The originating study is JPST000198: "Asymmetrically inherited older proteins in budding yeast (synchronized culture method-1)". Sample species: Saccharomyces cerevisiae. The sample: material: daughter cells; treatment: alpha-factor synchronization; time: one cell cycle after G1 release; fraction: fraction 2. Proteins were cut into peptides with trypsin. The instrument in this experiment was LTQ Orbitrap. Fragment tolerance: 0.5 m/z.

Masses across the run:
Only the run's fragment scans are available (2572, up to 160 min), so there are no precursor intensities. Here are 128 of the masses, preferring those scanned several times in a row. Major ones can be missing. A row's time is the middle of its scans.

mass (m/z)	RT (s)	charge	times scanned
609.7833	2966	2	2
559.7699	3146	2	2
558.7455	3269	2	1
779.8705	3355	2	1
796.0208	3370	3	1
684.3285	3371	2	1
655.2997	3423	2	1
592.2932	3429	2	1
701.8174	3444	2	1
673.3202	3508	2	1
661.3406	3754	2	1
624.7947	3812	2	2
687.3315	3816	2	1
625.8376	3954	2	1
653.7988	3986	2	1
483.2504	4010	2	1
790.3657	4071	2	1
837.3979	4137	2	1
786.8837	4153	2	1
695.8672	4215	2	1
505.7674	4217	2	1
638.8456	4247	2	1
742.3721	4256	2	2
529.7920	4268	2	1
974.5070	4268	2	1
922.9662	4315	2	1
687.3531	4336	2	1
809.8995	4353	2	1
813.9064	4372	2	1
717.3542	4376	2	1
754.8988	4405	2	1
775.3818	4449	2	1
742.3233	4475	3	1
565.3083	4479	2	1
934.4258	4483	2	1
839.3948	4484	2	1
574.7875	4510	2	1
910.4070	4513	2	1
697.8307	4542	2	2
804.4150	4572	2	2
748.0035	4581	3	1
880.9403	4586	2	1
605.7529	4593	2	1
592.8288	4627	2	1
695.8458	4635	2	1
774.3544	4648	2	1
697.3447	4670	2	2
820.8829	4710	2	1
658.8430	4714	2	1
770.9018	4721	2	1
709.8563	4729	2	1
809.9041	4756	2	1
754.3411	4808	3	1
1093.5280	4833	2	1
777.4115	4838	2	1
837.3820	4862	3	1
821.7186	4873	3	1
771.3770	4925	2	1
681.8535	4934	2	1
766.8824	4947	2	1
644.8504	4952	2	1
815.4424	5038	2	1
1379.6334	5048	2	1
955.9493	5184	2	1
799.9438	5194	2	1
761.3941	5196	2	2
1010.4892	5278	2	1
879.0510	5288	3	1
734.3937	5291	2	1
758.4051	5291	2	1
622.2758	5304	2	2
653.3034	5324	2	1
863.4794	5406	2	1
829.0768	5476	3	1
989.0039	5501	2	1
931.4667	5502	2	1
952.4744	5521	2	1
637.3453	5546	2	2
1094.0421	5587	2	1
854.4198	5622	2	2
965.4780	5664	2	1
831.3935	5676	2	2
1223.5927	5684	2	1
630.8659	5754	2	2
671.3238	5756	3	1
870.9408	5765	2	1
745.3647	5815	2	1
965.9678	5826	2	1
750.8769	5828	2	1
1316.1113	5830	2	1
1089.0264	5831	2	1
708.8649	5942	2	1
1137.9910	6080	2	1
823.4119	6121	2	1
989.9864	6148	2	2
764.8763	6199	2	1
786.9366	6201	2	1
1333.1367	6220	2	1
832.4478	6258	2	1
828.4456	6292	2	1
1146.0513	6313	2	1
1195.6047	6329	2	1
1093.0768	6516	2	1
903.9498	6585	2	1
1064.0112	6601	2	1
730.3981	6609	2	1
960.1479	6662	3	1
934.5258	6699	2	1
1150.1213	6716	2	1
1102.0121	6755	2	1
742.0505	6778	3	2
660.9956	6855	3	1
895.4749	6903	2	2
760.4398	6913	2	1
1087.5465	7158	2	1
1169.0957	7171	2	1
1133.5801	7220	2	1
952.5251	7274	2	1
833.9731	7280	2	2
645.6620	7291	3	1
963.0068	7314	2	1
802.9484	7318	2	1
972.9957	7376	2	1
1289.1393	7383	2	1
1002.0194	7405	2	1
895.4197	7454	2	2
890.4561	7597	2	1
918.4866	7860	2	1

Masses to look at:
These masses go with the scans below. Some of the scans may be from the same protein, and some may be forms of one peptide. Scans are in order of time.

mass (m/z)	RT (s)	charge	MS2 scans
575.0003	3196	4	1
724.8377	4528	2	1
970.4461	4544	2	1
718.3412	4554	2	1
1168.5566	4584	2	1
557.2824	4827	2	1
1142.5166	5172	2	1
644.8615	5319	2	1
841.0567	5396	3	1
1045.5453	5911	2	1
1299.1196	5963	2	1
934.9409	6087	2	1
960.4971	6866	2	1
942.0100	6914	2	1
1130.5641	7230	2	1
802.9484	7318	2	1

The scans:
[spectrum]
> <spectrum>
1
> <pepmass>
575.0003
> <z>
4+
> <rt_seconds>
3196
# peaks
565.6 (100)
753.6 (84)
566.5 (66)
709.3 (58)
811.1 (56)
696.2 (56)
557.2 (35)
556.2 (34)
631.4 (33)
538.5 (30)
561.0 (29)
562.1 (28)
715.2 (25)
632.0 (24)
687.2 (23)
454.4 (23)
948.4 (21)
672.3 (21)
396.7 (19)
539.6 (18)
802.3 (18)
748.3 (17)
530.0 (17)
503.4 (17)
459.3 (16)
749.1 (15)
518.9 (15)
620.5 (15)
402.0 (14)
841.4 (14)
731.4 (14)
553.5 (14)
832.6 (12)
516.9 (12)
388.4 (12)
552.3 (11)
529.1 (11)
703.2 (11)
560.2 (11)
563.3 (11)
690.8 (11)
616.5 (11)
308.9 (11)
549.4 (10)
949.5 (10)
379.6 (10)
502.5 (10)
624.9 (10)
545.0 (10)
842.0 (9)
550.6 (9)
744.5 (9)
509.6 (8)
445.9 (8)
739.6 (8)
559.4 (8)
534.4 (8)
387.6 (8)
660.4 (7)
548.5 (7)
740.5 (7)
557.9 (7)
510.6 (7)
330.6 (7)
Matched peaks:
y3 +LKK: 388.4
y4 +D: 503.4
y5 +I: 616.5
y5^2: 308.9
y6 +D: 731.4
y7 +A: 802.3
y11^2: 631.4
y12^2 +E: 696.2
y13^2 +D: 753.6
y14^2 +D: 811.1
b5: 549.4
b7^2 +QD: 396.7
b8^2 +D: 454.4
b9^2 +E: 518.9
b12^2 +DND: 690.8
b13^2 +D: 748.3
b15^2 +AD: 841.4
b6-NH3: 660.4
Peptide: GPEHQQDDEDNDDADIDLKK (near certain, 99%)
Source protein: Centromere-binding protein 1 (CBF1, P17106)

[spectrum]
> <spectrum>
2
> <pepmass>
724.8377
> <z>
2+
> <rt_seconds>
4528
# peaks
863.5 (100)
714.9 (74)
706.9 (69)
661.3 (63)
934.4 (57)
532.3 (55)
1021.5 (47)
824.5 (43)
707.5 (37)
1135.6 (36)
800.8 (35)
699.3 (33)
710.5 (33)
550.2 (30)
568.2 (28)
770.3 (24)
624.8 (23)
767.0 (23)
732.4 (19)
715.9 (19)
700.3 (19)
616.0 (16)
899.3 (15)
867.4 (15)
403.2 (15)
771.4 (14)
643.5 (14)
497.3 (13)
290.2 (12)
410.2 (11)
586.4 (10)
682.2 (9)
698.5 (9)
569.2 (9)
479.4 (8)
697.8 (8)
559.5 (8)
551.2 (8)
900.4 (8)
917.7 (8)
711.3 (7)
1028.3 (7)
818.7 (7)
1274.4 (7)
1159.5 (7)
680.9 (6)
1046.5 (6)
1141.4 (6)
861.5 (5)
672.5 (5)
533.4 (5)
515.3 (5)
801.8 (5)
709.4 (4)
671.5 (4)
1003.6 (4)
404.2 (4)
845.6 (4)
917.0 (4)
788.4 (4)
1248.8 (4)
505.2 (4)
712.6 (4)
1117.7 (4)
Matched peaks:
y2 +DR: 290.2
y3 +L: 403.2
y4 +E: 532.3
y5 +E: 661.3
y6 +A: 732.4
y7 +M: 863.5
y8 +A: 934.4
y9 +S: 1021.5
y10 +N: 1135.6
y11 +L: 1248.8
y11^2: 624.8
b6: 586.4
b8 +MA: 788.4
b10 +EE: 1046.5
b11 +L: 1159.5
b12 +D: 1274.4
y9-H2O: 1003.6
y10-H2O: 1117.7
y10-H2O^2: 559.5
y11-H2O^2: 616.0
b4-H2O: 410.2
b5-H2O: 497.3
b7-H2O: 699.3
b8-H2O: 770.3
y10^2 or b6-H2O: 568.2
y3 M+1: 404.2
y4 M+1: 533.4
b8-H2O M+1: 771.4
Peptide: EALNSAMAEELDR (near certain, 99%)
Source protein: Pyruvate dehydrogenase E1 component subunit beta, mitochondrial (PDB1, P32473)

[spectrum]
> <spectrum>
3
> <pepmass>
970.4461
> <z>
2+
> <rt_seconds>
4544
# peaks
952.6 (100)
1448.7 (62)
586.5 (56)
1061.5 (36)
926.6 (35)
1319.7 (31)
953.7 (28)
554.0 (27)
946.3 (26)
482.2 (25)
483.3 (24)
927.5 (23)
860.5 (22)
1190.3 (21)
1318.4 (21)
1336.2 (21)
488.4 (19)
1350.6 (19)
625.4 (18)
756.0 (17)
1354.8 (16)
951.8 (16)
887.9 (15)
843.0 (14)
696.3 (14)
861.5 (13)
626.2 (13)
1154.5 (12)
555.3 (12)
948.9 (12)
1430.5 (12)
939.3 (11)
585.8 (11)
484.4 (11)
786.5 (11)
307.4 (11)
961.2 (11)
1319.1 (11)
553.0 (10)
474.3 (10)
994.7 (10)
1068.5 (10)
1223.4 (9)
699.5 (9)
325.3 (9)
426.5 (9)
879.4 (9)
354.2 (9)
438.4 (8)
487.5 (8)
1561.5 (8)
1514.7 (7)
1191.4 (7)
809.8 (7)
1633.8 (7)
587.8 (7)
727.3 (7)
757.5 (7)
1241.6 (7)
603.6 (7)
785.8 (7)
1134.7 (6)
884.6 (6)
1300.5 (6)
Matched peaks: nothing assigned
Peptide: unknown

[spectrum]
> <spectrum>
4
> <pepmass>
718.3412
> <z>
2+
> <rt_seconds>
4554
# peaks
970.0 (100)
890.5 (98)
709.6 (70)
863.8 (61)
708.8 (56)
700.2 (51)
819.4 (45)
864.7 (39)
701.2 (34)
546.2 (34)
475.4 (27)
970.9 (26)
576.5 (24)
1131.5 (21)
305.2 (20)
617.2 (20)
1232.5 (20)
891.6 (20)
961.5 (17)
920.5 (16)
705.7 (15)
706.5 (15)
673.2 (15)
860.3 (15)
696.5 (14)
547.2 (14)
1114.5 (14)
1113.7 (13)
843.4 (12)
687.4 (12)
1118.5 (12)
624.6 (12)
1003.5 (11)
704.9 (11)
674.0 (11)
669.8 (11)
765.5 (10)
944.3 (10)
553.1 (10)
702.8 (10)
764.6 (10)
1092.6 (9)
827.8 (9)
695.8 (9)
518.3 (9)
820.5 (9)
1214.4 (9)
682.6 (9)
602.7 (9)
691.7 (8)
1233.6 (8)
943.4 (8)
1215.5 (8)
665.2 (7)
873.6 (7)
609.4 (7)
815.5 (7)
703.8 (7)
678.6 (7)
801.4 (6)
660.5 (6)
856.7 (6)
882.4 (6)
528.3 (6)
Matched peaks:
y3 +TGK: 305.2
y5 +GL: 475.4
y6 +T: 576.5
y8 +NE: 819.4
y9 +A: 890.5
y10 +I: 1003.5
y11 +D: 1118.5
y12^2 +E: 624.6
b5: 546.2
b6 +A: 617.2
b8 +NE: 860.3
b9 +T: 961.5
b11 +GL: 1131.5
b12 +T: 1232.5
y7-H2O: 687.4
y8-H2O: 801.4
y9-NH3: 873.6
b5-H2O: 528.3
b8-NH3: 843.4
b9-H2O: 943.4
b9-NH3: 944.3
b11-NH3: 1114.5
a5: 518.3
p-H2O^2: 709.6
b5 M+1: 547.2
y8 M+1: 820.5
y9 M+1: 891.6
b12 M+1: 1233.6
Peptide: GMEDIANETGLTGK (near certain, 99%)
Source protein: TATA-binding protein-associated factor MOT1 (MOT1, P32333)

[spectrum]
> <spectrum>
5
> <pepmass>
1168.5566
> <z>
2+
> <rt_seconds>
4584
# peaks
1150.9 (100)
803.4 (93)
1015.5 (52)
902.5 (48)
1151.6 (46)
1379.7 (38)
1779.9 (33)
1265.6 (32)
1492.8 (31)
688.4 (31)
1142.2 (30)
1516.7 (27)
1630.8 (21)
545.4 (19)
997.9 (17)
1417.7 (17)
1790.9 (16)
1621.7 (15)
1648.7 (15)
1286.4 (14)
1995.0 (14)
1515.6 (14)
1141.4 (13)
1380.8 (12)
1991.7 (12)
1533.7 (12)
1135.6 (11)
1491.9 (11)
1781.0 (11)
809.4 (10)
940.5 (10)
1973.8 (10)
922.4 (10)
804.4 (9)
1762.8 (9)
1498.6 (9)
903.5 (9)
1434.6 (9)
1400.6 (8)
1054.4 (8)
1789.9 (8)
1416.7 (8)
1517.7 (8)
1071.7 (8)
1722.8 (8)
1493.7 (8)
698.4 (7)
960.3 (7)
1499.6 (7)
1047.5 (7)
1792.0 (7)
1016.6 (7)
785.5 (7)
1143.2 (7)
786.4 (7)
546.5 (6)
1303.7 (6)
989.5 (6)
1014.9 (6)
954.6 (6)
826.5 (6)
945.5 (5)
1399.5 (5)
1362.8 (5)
Matched peaks:
y6: 688.4
y7 +D: 803.4
y8 +V: 902.5
y9 +L: 1015.5
y11 +SY: 1265.6
y12 +N: 1379.7
y13 +L: 1492.8
y14 +E: 1621.7
y15 +T: 1722.8
y16 +G: 1779.9
y17^2 +Q: 954.6
y18 +S: 1995.0
y18^2: 997.9
y19^2 +V: 1047.5
b10: 1071.7
b13 +SYL: 1434.6
b14 +V: 1533.7
b15 +D: 1648.7
b16 +N: 1762.8
y7-H2O: 785.5
y12-NH3: 1362.8
y17-H2O^2: 945.5
b7-NH3: 698.4
b8-H2O: 826.5
b9-NH3: 940.5
b12-H2O: 1303.7
b13-H2O: 1416.7
b13-NH3: 1417.7
b14-NH3: 1516.7
b15-H2O: 1630.8
b18-H2O: 1973.8
y7 M+1: 804.4
y8 M+1: 903.5
y9 M+1: 1016.6
y12 M+1: 1380.8
y13 M+1: 1493.7
b14-NH3 M+1: 1517.7
y16 M+1: 1781.0
Peptide: QNVSQGTELNSYLVDNNDTPK (near certain, 99%)
Source protein: Polyphosphatase (PPX1, P38698)

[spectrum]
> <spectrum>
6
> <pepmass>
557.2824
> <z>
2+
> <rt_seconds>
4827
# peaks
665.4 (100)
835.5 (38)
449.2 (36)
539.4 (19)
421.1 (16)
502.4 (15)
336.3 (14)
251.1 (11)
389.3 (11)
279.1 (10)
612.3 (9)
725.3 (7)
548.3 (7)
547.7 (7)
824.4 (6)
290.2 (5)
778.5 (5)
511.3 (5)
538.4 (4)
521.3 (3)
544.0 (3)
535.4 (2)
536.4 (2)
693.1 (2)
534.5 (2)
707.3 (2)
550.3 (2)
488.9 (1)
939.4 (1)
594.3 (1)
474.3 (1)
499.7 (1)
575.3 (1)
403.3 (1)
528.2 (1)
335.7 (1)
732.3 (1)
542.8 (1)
Matched peaks:
y2 +DR: 290.2
y3 +V: 389.3
y4 +I: 502.4
y5 +Y: 665.4
y6 +I: 778.5
y7 +G: 835.5
b2 +DY: 279.1
b3 +G: 336.3
b4 +I: 449.2
b5 +Y: 612.3
b6 +I: 725.3
b7 +V: 824.4
b5-H2O: 594.3
a2: 251.1
p-H2O^2: 548.3
Peptide: DYGIYIVDR (near certain, 99%)
Source protein: Glycogen [starch] synthase isoform 1 (GSY1, P23337) (or a close relative)

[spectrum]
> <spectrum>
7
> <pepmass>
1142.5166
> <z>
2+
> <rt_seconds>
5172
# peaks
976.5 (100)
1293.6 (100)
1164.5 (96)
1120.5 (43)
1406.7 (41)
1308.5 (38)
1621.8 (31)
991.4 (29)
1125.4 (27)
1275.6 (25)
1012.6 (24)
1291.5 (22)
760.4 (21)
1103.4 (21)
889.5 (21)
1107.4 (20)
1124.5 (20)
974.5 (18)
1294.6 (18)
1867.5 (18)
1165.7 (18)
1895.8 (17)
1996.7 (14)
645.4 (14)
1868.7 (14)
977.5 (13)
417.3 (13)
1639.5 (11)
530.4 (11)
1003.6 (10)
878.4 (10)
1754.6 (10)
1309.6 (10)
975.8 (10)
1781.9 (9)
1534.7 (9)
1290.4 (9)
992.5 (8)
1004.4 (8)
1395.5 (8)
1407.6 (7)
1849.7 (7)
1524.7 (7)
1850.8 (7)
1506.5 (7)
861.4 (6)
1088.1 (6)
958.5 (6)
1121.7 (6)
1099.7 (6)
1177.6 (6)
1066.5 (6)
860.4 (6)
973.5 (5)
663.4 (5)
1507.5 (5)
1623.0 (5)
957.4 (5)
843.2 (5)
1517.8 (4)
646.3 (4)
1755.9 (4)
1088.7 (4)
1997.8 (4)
Matched peaks:
y3 +ELR: 417.3
y4 +I: 530.4
y5 +D: 645.4
y6 +D: 760.4
y7 +E: 889.5
y8 +S: 976.5
y9 +M: 1107.4
y10 +G: 1164.5
y11 +E: 1293.6
y12 +I: 1406.7
y13 +Q: 1534.7
y14 +S: 1621.8
y15 +C(cam): 1781.9
y16 +N: 1895.8
y17^2 +Q: 1012.6
b5: 663.4
b7 +SQ: 878.4
b8 +I: 991.4
b9 +E: 1120.5
b10 +G: 1177.6
b11 +M: 1308.5
b12 +S: 1395.5
b13 +E: 1524.7
b14 +D: 1639.5
b15 +D: 1754.6
b17 +IE: 1996.7
y8-H2O: 958.5
y11-H2O: 1275.6
y13-NH3: 1517.8
y17-H2O^2: 1003.6
b7-H2O: 860.4
b7-NH3: 861.4
b8-H2O: 973.5
b8-NH3: 974.5
b11-NH3: 1291.5
b13-H2O: 1506.5
b16-H2O: 1849.7
y8 M+1: 977.5
b8 M+1: 992.5
b9 M+1: 1121.7
y10 M+1: 1165.7
y11 M+1: 1294.6
b11 M+1: 1309.6
y12 M+1: 1407.6
b13-H2O M+1: 1507.5
b17 M+1: 1997.8
Peptide: FIQNC(cam)SQIEGMSEDDIELR (near certain, 99%)
Source protein: Importin subunit beta-4 (KAP123, P40069)

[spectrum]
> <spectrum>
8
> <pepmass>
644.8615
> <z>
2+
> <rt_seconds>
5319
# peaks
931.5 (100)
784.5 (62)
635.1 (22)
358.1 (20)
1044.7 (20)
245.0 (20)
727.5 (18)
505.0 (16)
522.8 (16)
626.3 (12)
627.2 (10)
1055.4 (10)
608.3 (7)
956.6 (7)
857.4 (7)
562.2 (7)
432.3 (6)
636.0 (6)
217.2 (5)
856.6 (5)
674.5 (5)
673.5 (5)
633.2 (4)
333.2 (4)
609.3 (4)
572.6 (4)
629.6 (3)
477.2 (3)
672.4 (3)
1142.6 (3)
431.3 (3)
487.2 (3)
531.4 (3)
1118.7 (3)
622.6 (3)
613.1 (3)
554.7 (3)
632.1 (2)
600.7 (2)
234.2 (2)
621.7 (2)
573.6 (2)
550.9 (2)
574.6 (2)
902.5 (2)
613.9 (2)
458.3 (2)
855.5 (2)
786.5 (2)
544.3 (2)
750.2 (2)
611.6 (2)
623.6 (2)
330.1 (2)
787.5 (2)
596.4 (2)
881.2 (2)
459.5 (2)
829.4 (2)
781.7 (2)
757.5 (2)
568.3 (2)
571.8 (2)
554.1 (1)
Matched peaks:
y2 +SK: 234.2
y3 +V: 333.2
y4 +V: 432.3
y5 +V: 531.4
y7 +PV: 727.5
y8 +G: 784.5
y9 +F: 931.5
y10 +I: 1044.7
y10^2: 522.8
b2 +DE: 245.0
b3 +I: 358.1
b4 +F: 505.0
b5 +G: 562.2
b8 +PVV: 857.4
b9 +V: 956.6
b10 +V: 1055.4
b11 +S: 1142.6
b4-H2O: 487.2
a4: 477.2
Peptide: DEIFGPVVVVSK (near certain, 99%)
Source protein: Aldehyde dehydrogenase [NAD(P)+] 2 (ALD3, P54114) (or a close relative)

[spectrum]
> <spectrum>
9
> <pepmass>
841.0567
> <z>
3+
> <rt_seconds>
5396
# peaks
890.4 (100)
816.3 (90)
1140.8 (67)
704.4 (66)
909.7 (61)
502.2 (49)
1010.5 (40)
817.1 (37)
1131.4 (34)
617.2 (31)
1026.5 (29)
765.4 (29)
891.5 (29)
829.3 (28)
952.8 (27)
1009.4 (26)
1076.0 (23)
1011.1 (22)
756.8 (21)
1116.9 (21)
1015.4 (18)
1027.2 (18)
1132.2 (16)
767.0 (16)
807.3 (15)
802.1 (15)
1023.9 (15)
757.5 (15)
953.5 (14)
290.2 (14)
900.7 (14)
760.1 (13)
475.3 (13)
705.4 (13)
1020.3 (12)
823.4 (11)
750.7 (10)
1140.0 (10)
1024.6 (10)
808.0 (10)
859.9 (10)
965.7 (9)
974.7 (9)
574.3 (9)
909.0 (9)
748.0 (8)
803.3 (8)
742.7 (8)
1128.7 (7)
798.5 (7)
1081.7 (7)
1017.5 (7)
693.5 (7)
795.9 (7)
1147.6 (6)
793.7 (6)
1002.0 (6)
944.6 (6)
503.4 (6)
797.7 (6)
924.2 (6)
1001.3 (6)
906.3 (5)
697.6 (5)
Matched peaks:
y6: 765.4
y13^2: 816.3
y15^2 +SV: 909.7
b6: 704.4
b8 +SV: 890.4
b10 +EQ: 1147.6
b10^2: 574.3
b18^2: 1081.7
b19^2 +V: 1131.4
b6 M+1: 705.4
b8 M+1: 891.5
Peptide: FKSPDESVEQLADYM(ox)EEFVNK (likely, 75%)
Source protein: Glycogen [starch] synthase isoform 1 (GSY1, P23337), if the peptide is right

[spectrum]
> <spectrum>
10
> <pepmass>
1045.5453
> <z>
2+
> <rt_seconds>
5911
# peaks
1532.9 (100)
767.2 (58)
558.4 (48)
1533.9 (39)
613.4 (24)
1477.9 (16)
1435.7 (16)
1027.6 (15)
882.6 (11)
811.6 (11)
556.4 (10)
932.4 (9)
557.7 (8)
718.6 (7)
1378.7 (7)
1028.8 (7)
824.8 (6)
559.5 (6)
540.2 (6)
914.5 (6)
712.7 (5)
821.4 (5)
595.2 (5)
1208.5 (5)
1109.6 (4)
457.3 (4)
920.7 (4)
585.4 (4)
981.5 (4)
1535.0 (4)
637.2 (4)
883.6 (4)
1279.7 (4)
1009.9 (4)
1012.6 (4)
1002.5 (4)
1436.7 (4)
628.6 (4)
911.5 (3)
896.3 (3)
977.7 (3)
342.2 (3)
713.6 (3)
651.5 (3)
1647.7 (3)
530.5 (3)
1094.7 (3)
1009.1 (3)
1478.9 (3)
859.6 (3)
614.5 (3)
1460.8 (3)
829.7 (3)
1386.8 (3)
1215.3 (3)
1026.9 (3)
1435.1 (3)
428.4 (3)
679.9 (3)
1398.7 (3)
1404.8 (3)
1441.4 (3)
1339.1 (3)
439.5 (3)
Matched peaks:
y6: 556.4
y7 +G: 613.4
y9 +VV: 811.6
y10 +A: 882.6
y11 +V: 981.5
y12 +I: 1094.7
y15 +PPF: 1435.7
y15^2: 718.6
y16 +P: 1532.9
y16^2: 767.2
b5: 558.4
b10: 1109.6
b11 +V: 1208.5
b12 +A: 1279.7
b13 +V: 1378.7
b14 +V: 1477.9
b5-H2O: 540.2
b6-H2O: 637.2
a8: 821.4
b5 M+1: 559.5
y7 M+1: 614.5
y10 M+1: 883.6
y15 M+1: 1436.7
b14 M+1: 1478.9
y16 M+1: 1533.9
Peptide: TPEDDPPPFIVAVVGPPGTGK (near certain, 99%)
Source protein: Ribosome biogenesis protein BMS1 (BMS1, Q08965)

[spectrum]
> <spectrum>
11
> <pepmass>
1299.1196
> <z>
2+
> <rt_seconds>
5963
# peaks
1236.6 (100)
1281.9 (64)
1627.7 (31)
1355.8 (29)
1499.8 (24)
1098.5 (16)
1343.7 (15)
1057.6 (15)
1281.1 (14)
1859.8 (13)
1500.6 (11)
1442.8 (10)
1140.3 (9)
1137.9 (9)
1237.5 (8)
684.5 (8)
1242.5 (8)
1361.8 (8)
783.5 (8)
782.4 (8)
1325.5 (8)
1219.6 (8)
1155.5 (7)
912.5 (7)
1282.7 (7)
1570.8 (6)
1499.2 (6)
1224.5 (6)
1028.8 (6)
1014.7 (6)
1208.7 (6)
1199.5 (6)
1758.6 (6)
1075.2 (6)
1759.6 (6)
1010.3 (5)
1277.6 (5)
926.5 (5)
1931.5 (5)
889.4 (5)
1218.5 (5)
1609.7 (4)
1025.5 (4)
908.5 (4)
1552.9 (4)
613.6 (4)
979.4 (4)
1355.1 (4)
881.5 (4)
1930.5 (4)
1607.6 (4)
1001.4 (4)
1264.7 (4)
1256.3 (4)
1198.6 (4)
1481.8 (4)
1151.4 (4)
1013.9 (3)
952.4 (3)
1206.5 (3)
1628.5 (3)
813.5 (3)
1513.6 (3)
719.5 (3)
Matched peaks: nothing assigned
Peptide: no peptide assigned

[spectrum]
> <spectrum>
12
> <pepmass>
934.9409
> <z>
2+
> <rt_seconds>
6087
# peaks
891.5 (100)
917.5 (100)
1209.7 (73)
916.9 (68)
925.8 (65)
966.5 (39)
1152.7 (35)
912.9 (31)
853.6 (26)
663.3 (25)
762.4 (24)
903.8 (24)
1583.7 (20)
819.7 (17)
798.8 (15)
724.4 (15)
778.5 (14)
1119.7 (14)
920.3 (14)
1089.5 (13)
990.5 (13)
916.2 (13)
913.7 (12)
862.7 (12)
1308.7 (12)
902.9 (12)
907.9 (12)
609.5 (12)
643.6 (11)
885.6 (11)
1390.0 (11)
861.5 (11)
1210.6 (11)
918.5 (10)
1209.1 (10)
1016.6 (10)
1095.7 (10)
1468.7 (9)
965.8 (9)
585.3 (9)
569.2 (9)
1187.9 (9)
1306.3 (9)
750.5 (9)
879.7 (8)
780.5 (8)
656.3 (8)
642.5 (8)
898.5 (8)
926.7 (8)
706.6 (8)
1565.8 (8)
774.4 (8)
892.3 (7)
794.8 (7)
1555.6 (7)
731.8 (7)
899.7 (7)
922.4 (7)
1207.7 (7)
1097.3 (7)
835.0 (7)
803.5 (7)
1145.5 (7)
Matched peaks:
y5: 609.5
y6 +D: 724.4
y7 +E: 853.6
y8 +I: 966.5
y9 +E: 1095.7
y10 +G: 1152.7
y11 +G: 1209.7
y12 +V: 1308.7
y13 +C(cam): 1468.7
y14 +S: 1555.6
y14^2: 778.5
y15^2 +L: 835.0
b8: 774.4
b9 +E: 903.8
b10 +I: 1016.6
b11 +E: 1145.5
b6-H2O: 642.5
b9-H2O: 885.6
p-H2O^2: 925.8
y11 M+1: 1210.6
Peptide: LSLSC(cam)VGGEIEDEFSAR (near certain, 99%)
Source protein: Triacylglycerol lipase 4 (TGL4, P36165)

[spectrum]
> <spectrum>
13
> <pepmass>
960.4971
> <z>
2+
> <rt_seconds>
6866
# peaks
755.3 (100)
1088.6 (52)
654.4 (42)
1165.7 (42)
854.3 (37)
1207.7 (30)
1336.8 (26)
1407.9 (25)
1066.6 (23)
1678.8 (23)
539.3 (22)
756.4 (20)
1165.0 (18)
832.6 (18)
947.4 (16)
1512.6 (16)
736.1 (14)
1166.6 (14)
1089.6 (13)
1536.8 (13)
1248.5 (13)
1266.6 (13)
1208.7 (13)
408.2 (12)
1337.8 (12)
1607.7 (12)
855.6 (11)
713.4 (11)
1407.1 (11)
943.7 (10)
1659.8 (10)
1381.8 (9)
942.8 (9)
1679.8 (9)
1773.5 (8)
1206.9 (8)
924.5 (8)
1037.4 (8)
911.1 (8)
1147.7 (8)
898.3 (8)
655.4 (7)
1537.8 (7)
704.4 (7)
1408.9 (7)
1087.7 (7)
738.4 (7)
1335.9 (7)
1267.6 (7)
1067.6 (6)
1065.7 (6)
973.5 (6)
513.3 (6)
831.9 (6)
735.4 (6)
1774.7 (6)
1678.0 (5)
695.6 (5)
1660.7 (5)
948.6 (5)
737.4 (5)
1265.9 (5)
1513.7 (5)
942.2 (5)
Matched peaks: nothing assigned
Peptide: no reliable match

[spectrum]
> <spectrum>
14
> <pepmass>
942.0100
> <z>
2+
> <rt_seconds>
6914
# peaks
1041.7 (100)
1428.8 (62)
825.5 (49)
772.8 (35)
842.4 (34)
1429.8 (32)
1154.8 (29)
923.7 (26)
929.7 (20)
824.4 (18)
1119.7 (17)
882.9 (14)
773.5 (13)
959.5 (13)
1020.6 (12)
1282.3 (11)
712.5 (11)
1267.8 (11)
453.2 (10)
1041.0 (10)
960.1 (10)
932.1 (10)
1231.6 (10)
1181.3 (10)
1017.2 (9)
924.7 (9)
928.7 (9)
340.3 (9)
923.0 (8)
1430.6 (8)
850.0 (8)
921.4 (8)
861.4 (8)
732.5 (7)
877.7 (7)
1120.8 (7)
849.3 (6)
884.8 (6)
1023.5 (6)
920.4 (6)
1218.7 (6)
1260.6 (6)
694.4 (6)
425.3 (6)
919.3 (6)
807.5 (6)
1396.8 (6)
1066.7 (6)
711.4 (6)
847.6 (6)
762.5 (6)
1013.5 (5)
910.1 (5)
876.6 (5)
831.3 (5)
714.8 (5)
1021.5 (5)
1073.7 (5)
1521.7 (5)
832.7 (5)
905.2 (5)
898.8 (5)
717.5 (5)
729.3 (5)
Matched peaks:
y7: 732.5
y8 +V: 831.3
y10 +PI: 1041.7
y11 +L: 1154.8
y12 +L: 1267.8
y13 +E: 1396.8
b7: 729.3
b8 +L: 842.4
b15: 1521.7
b7-H2O: 711.4
b7-NH3: 712.5
b8-H2O: 824.4
b8-NH3: 825.5
b9-H2O: 921.4
Peptide: GNSDLELLPIVADAINTK (very likely, 90%)
Source protein: Protein DOA1 (DOA1, P36037)

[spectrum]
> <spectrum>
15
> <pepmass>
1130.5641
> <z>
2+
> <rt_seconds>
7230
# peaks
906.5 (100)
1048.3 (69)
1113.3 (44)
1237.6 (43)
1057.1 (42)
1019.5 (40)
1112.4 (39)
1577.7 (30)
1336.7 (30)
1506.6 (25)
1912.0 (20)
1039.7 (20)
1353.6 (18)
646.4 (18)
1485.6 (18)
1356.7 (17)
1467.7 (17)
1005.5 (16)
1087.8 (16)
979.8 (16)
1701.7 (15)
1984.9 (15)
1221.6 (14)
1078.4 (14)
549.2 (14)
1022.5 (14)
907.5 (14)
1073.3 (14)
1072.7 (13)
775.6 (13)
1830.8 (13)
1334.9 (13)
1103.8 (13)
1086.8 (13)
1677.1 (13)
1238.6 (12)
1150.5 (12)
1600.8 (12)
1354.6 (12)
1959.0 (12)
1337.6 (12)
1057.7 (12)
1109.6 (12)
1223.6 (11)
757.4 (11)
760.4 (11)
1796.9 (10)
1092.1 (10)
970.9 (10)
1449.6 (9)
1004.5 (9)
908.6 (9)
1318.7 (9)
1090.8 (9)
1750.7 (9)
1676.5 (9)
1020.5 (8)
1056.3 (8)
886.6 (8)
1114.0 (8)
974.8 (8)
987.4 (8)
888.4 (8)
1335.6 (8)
Matched peaks:
y7: 775.6
y8 +M: 906.5
y9 +I: 1019.5
y11 +MA: 1221.6
y12 +I: 1334.9
y13 +D: 1449.6
y14 +G: 1506.6
y15 +A: 1577.7
b11: 1039.7
b15: 1485.6
y7-H2O: 757.4
y8-H2O: 888.4
b11-NH3: 1022.5
b13-H2O: 1223.6
b14-H2O: 1336.7
b15-H2O: 1467.7
b18-H2O: 1796.9
b19-H2O: 1912.0
y8 M+1: 907.5
y9 M+1: 1020.5
b14-H2O M+1: 1337.6
Peptide: QPGSTIVAGDIMAIMTLDDPSK (very likely, 90%)
Source protein: Acetyl-CoA carboxylase (ACC1, Q00955)

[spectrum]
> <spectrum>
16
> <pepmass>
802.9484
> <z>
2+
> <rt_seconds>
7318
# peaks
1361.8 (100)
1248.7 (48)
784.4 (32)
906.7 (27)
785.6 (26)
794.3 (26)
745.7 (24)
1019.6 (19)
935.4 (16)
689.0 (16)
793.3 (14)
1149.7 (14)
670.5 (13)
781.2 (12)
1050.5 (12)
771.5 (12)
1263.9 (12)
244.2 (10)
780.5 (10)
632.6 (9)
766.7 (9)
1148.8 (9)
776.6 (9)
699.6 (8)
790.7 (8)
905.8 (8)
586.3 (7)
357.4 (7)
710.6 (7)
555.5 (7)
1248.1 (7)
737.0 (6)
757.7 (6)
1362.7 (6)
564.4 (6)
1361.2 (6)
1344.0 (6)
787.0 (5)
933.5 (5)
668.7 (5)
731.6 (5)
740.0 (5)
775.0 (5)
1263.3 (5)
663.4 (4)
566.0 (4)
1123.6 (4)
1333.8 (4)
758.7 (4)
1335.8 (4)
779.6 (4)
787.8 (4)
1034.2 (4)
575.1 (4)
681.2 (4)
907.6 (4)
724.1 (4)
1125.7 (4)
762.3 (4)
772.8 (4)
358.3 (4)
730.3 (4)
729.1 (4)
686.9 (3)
Matched peaks:
y2 +PK: 244.2
y3 +L: 357.4
y5 +VV: 555.5
y6 +D: 670.5
y8 +VH: 906.7
y9 +I: 1019.6
y10 +E: 1148.8
y11 +D: 1263.9
y11^2: 632.6
y12^2 +I: 689.0
y13^2 +L: 745.7
b5: 586.3
b6 +I: 699.6
b8 +VH: 935.4
b9 +D: 1050.5
b10 +V: 1149.7
b11 +V: 1248.7
b12 +L: 1361.8
b6-H2O: 681.2
b7-H2O: 780.5
a12: 1333.8
p-H2O^2: 794.3
b12 M+1: 1362.7
Peptide: DLIDEIVHDVVLPK (near certain, 99%)
Source protein: Translation initiation factor eIF2 assembly protein (CDC123, Q05791)

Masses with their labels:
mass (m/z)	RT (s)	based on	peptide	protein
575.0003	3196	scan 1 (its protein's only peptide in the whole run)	GPEHQQDDEDNDDADIDLKK	CBF1 (rests on one peptide)
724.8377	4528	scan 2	EALNSAMAEELDR	PDB1
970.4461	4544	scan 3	not assigned	-
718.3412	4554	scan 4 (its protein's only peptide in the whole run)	GMEDIANETGLTGK	MOT1 (rests on one peptide)
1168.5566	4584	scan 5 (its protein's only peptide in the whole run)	QNVSQGTELNSYLVDNNDTPK	PPX1 (rests on one peptide)
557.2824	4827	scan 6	DYGIYIVDR	GSY1 (or a close relative)
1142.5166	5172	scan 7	FIQNC(cam)SQIEGMSEDDIELR	KAP123
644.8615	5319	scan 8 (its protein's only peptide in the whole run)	DEIFGPVVVVSK	ALD3 (or a close relative) (rests on one peptide)
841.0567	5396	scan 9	FKSPDESVEQLADYM(ox)EEFVNK (uncertain)	GSY1, if the peptide is right
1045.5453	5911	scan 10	TPEDDPPPFIVAVVGPPGTGK	BMS1
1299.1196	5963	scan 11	not assigned	-
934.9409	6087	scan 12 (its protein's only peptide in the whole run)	LSLSC(cam)VGGEIEDEFSAR	TGL4 (rests on one peptide)
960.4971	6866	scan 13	not assigned	-
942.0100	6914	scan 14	GNSDLELLPIVADAINTK	DOA1
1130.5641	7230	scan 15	QPGSTIVAGDIMAIMTLDDPSK	ACC1
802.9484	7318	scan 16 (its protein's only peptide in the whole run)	DLIDEIVHDVVLPK	CDC123 (rests on one peptide)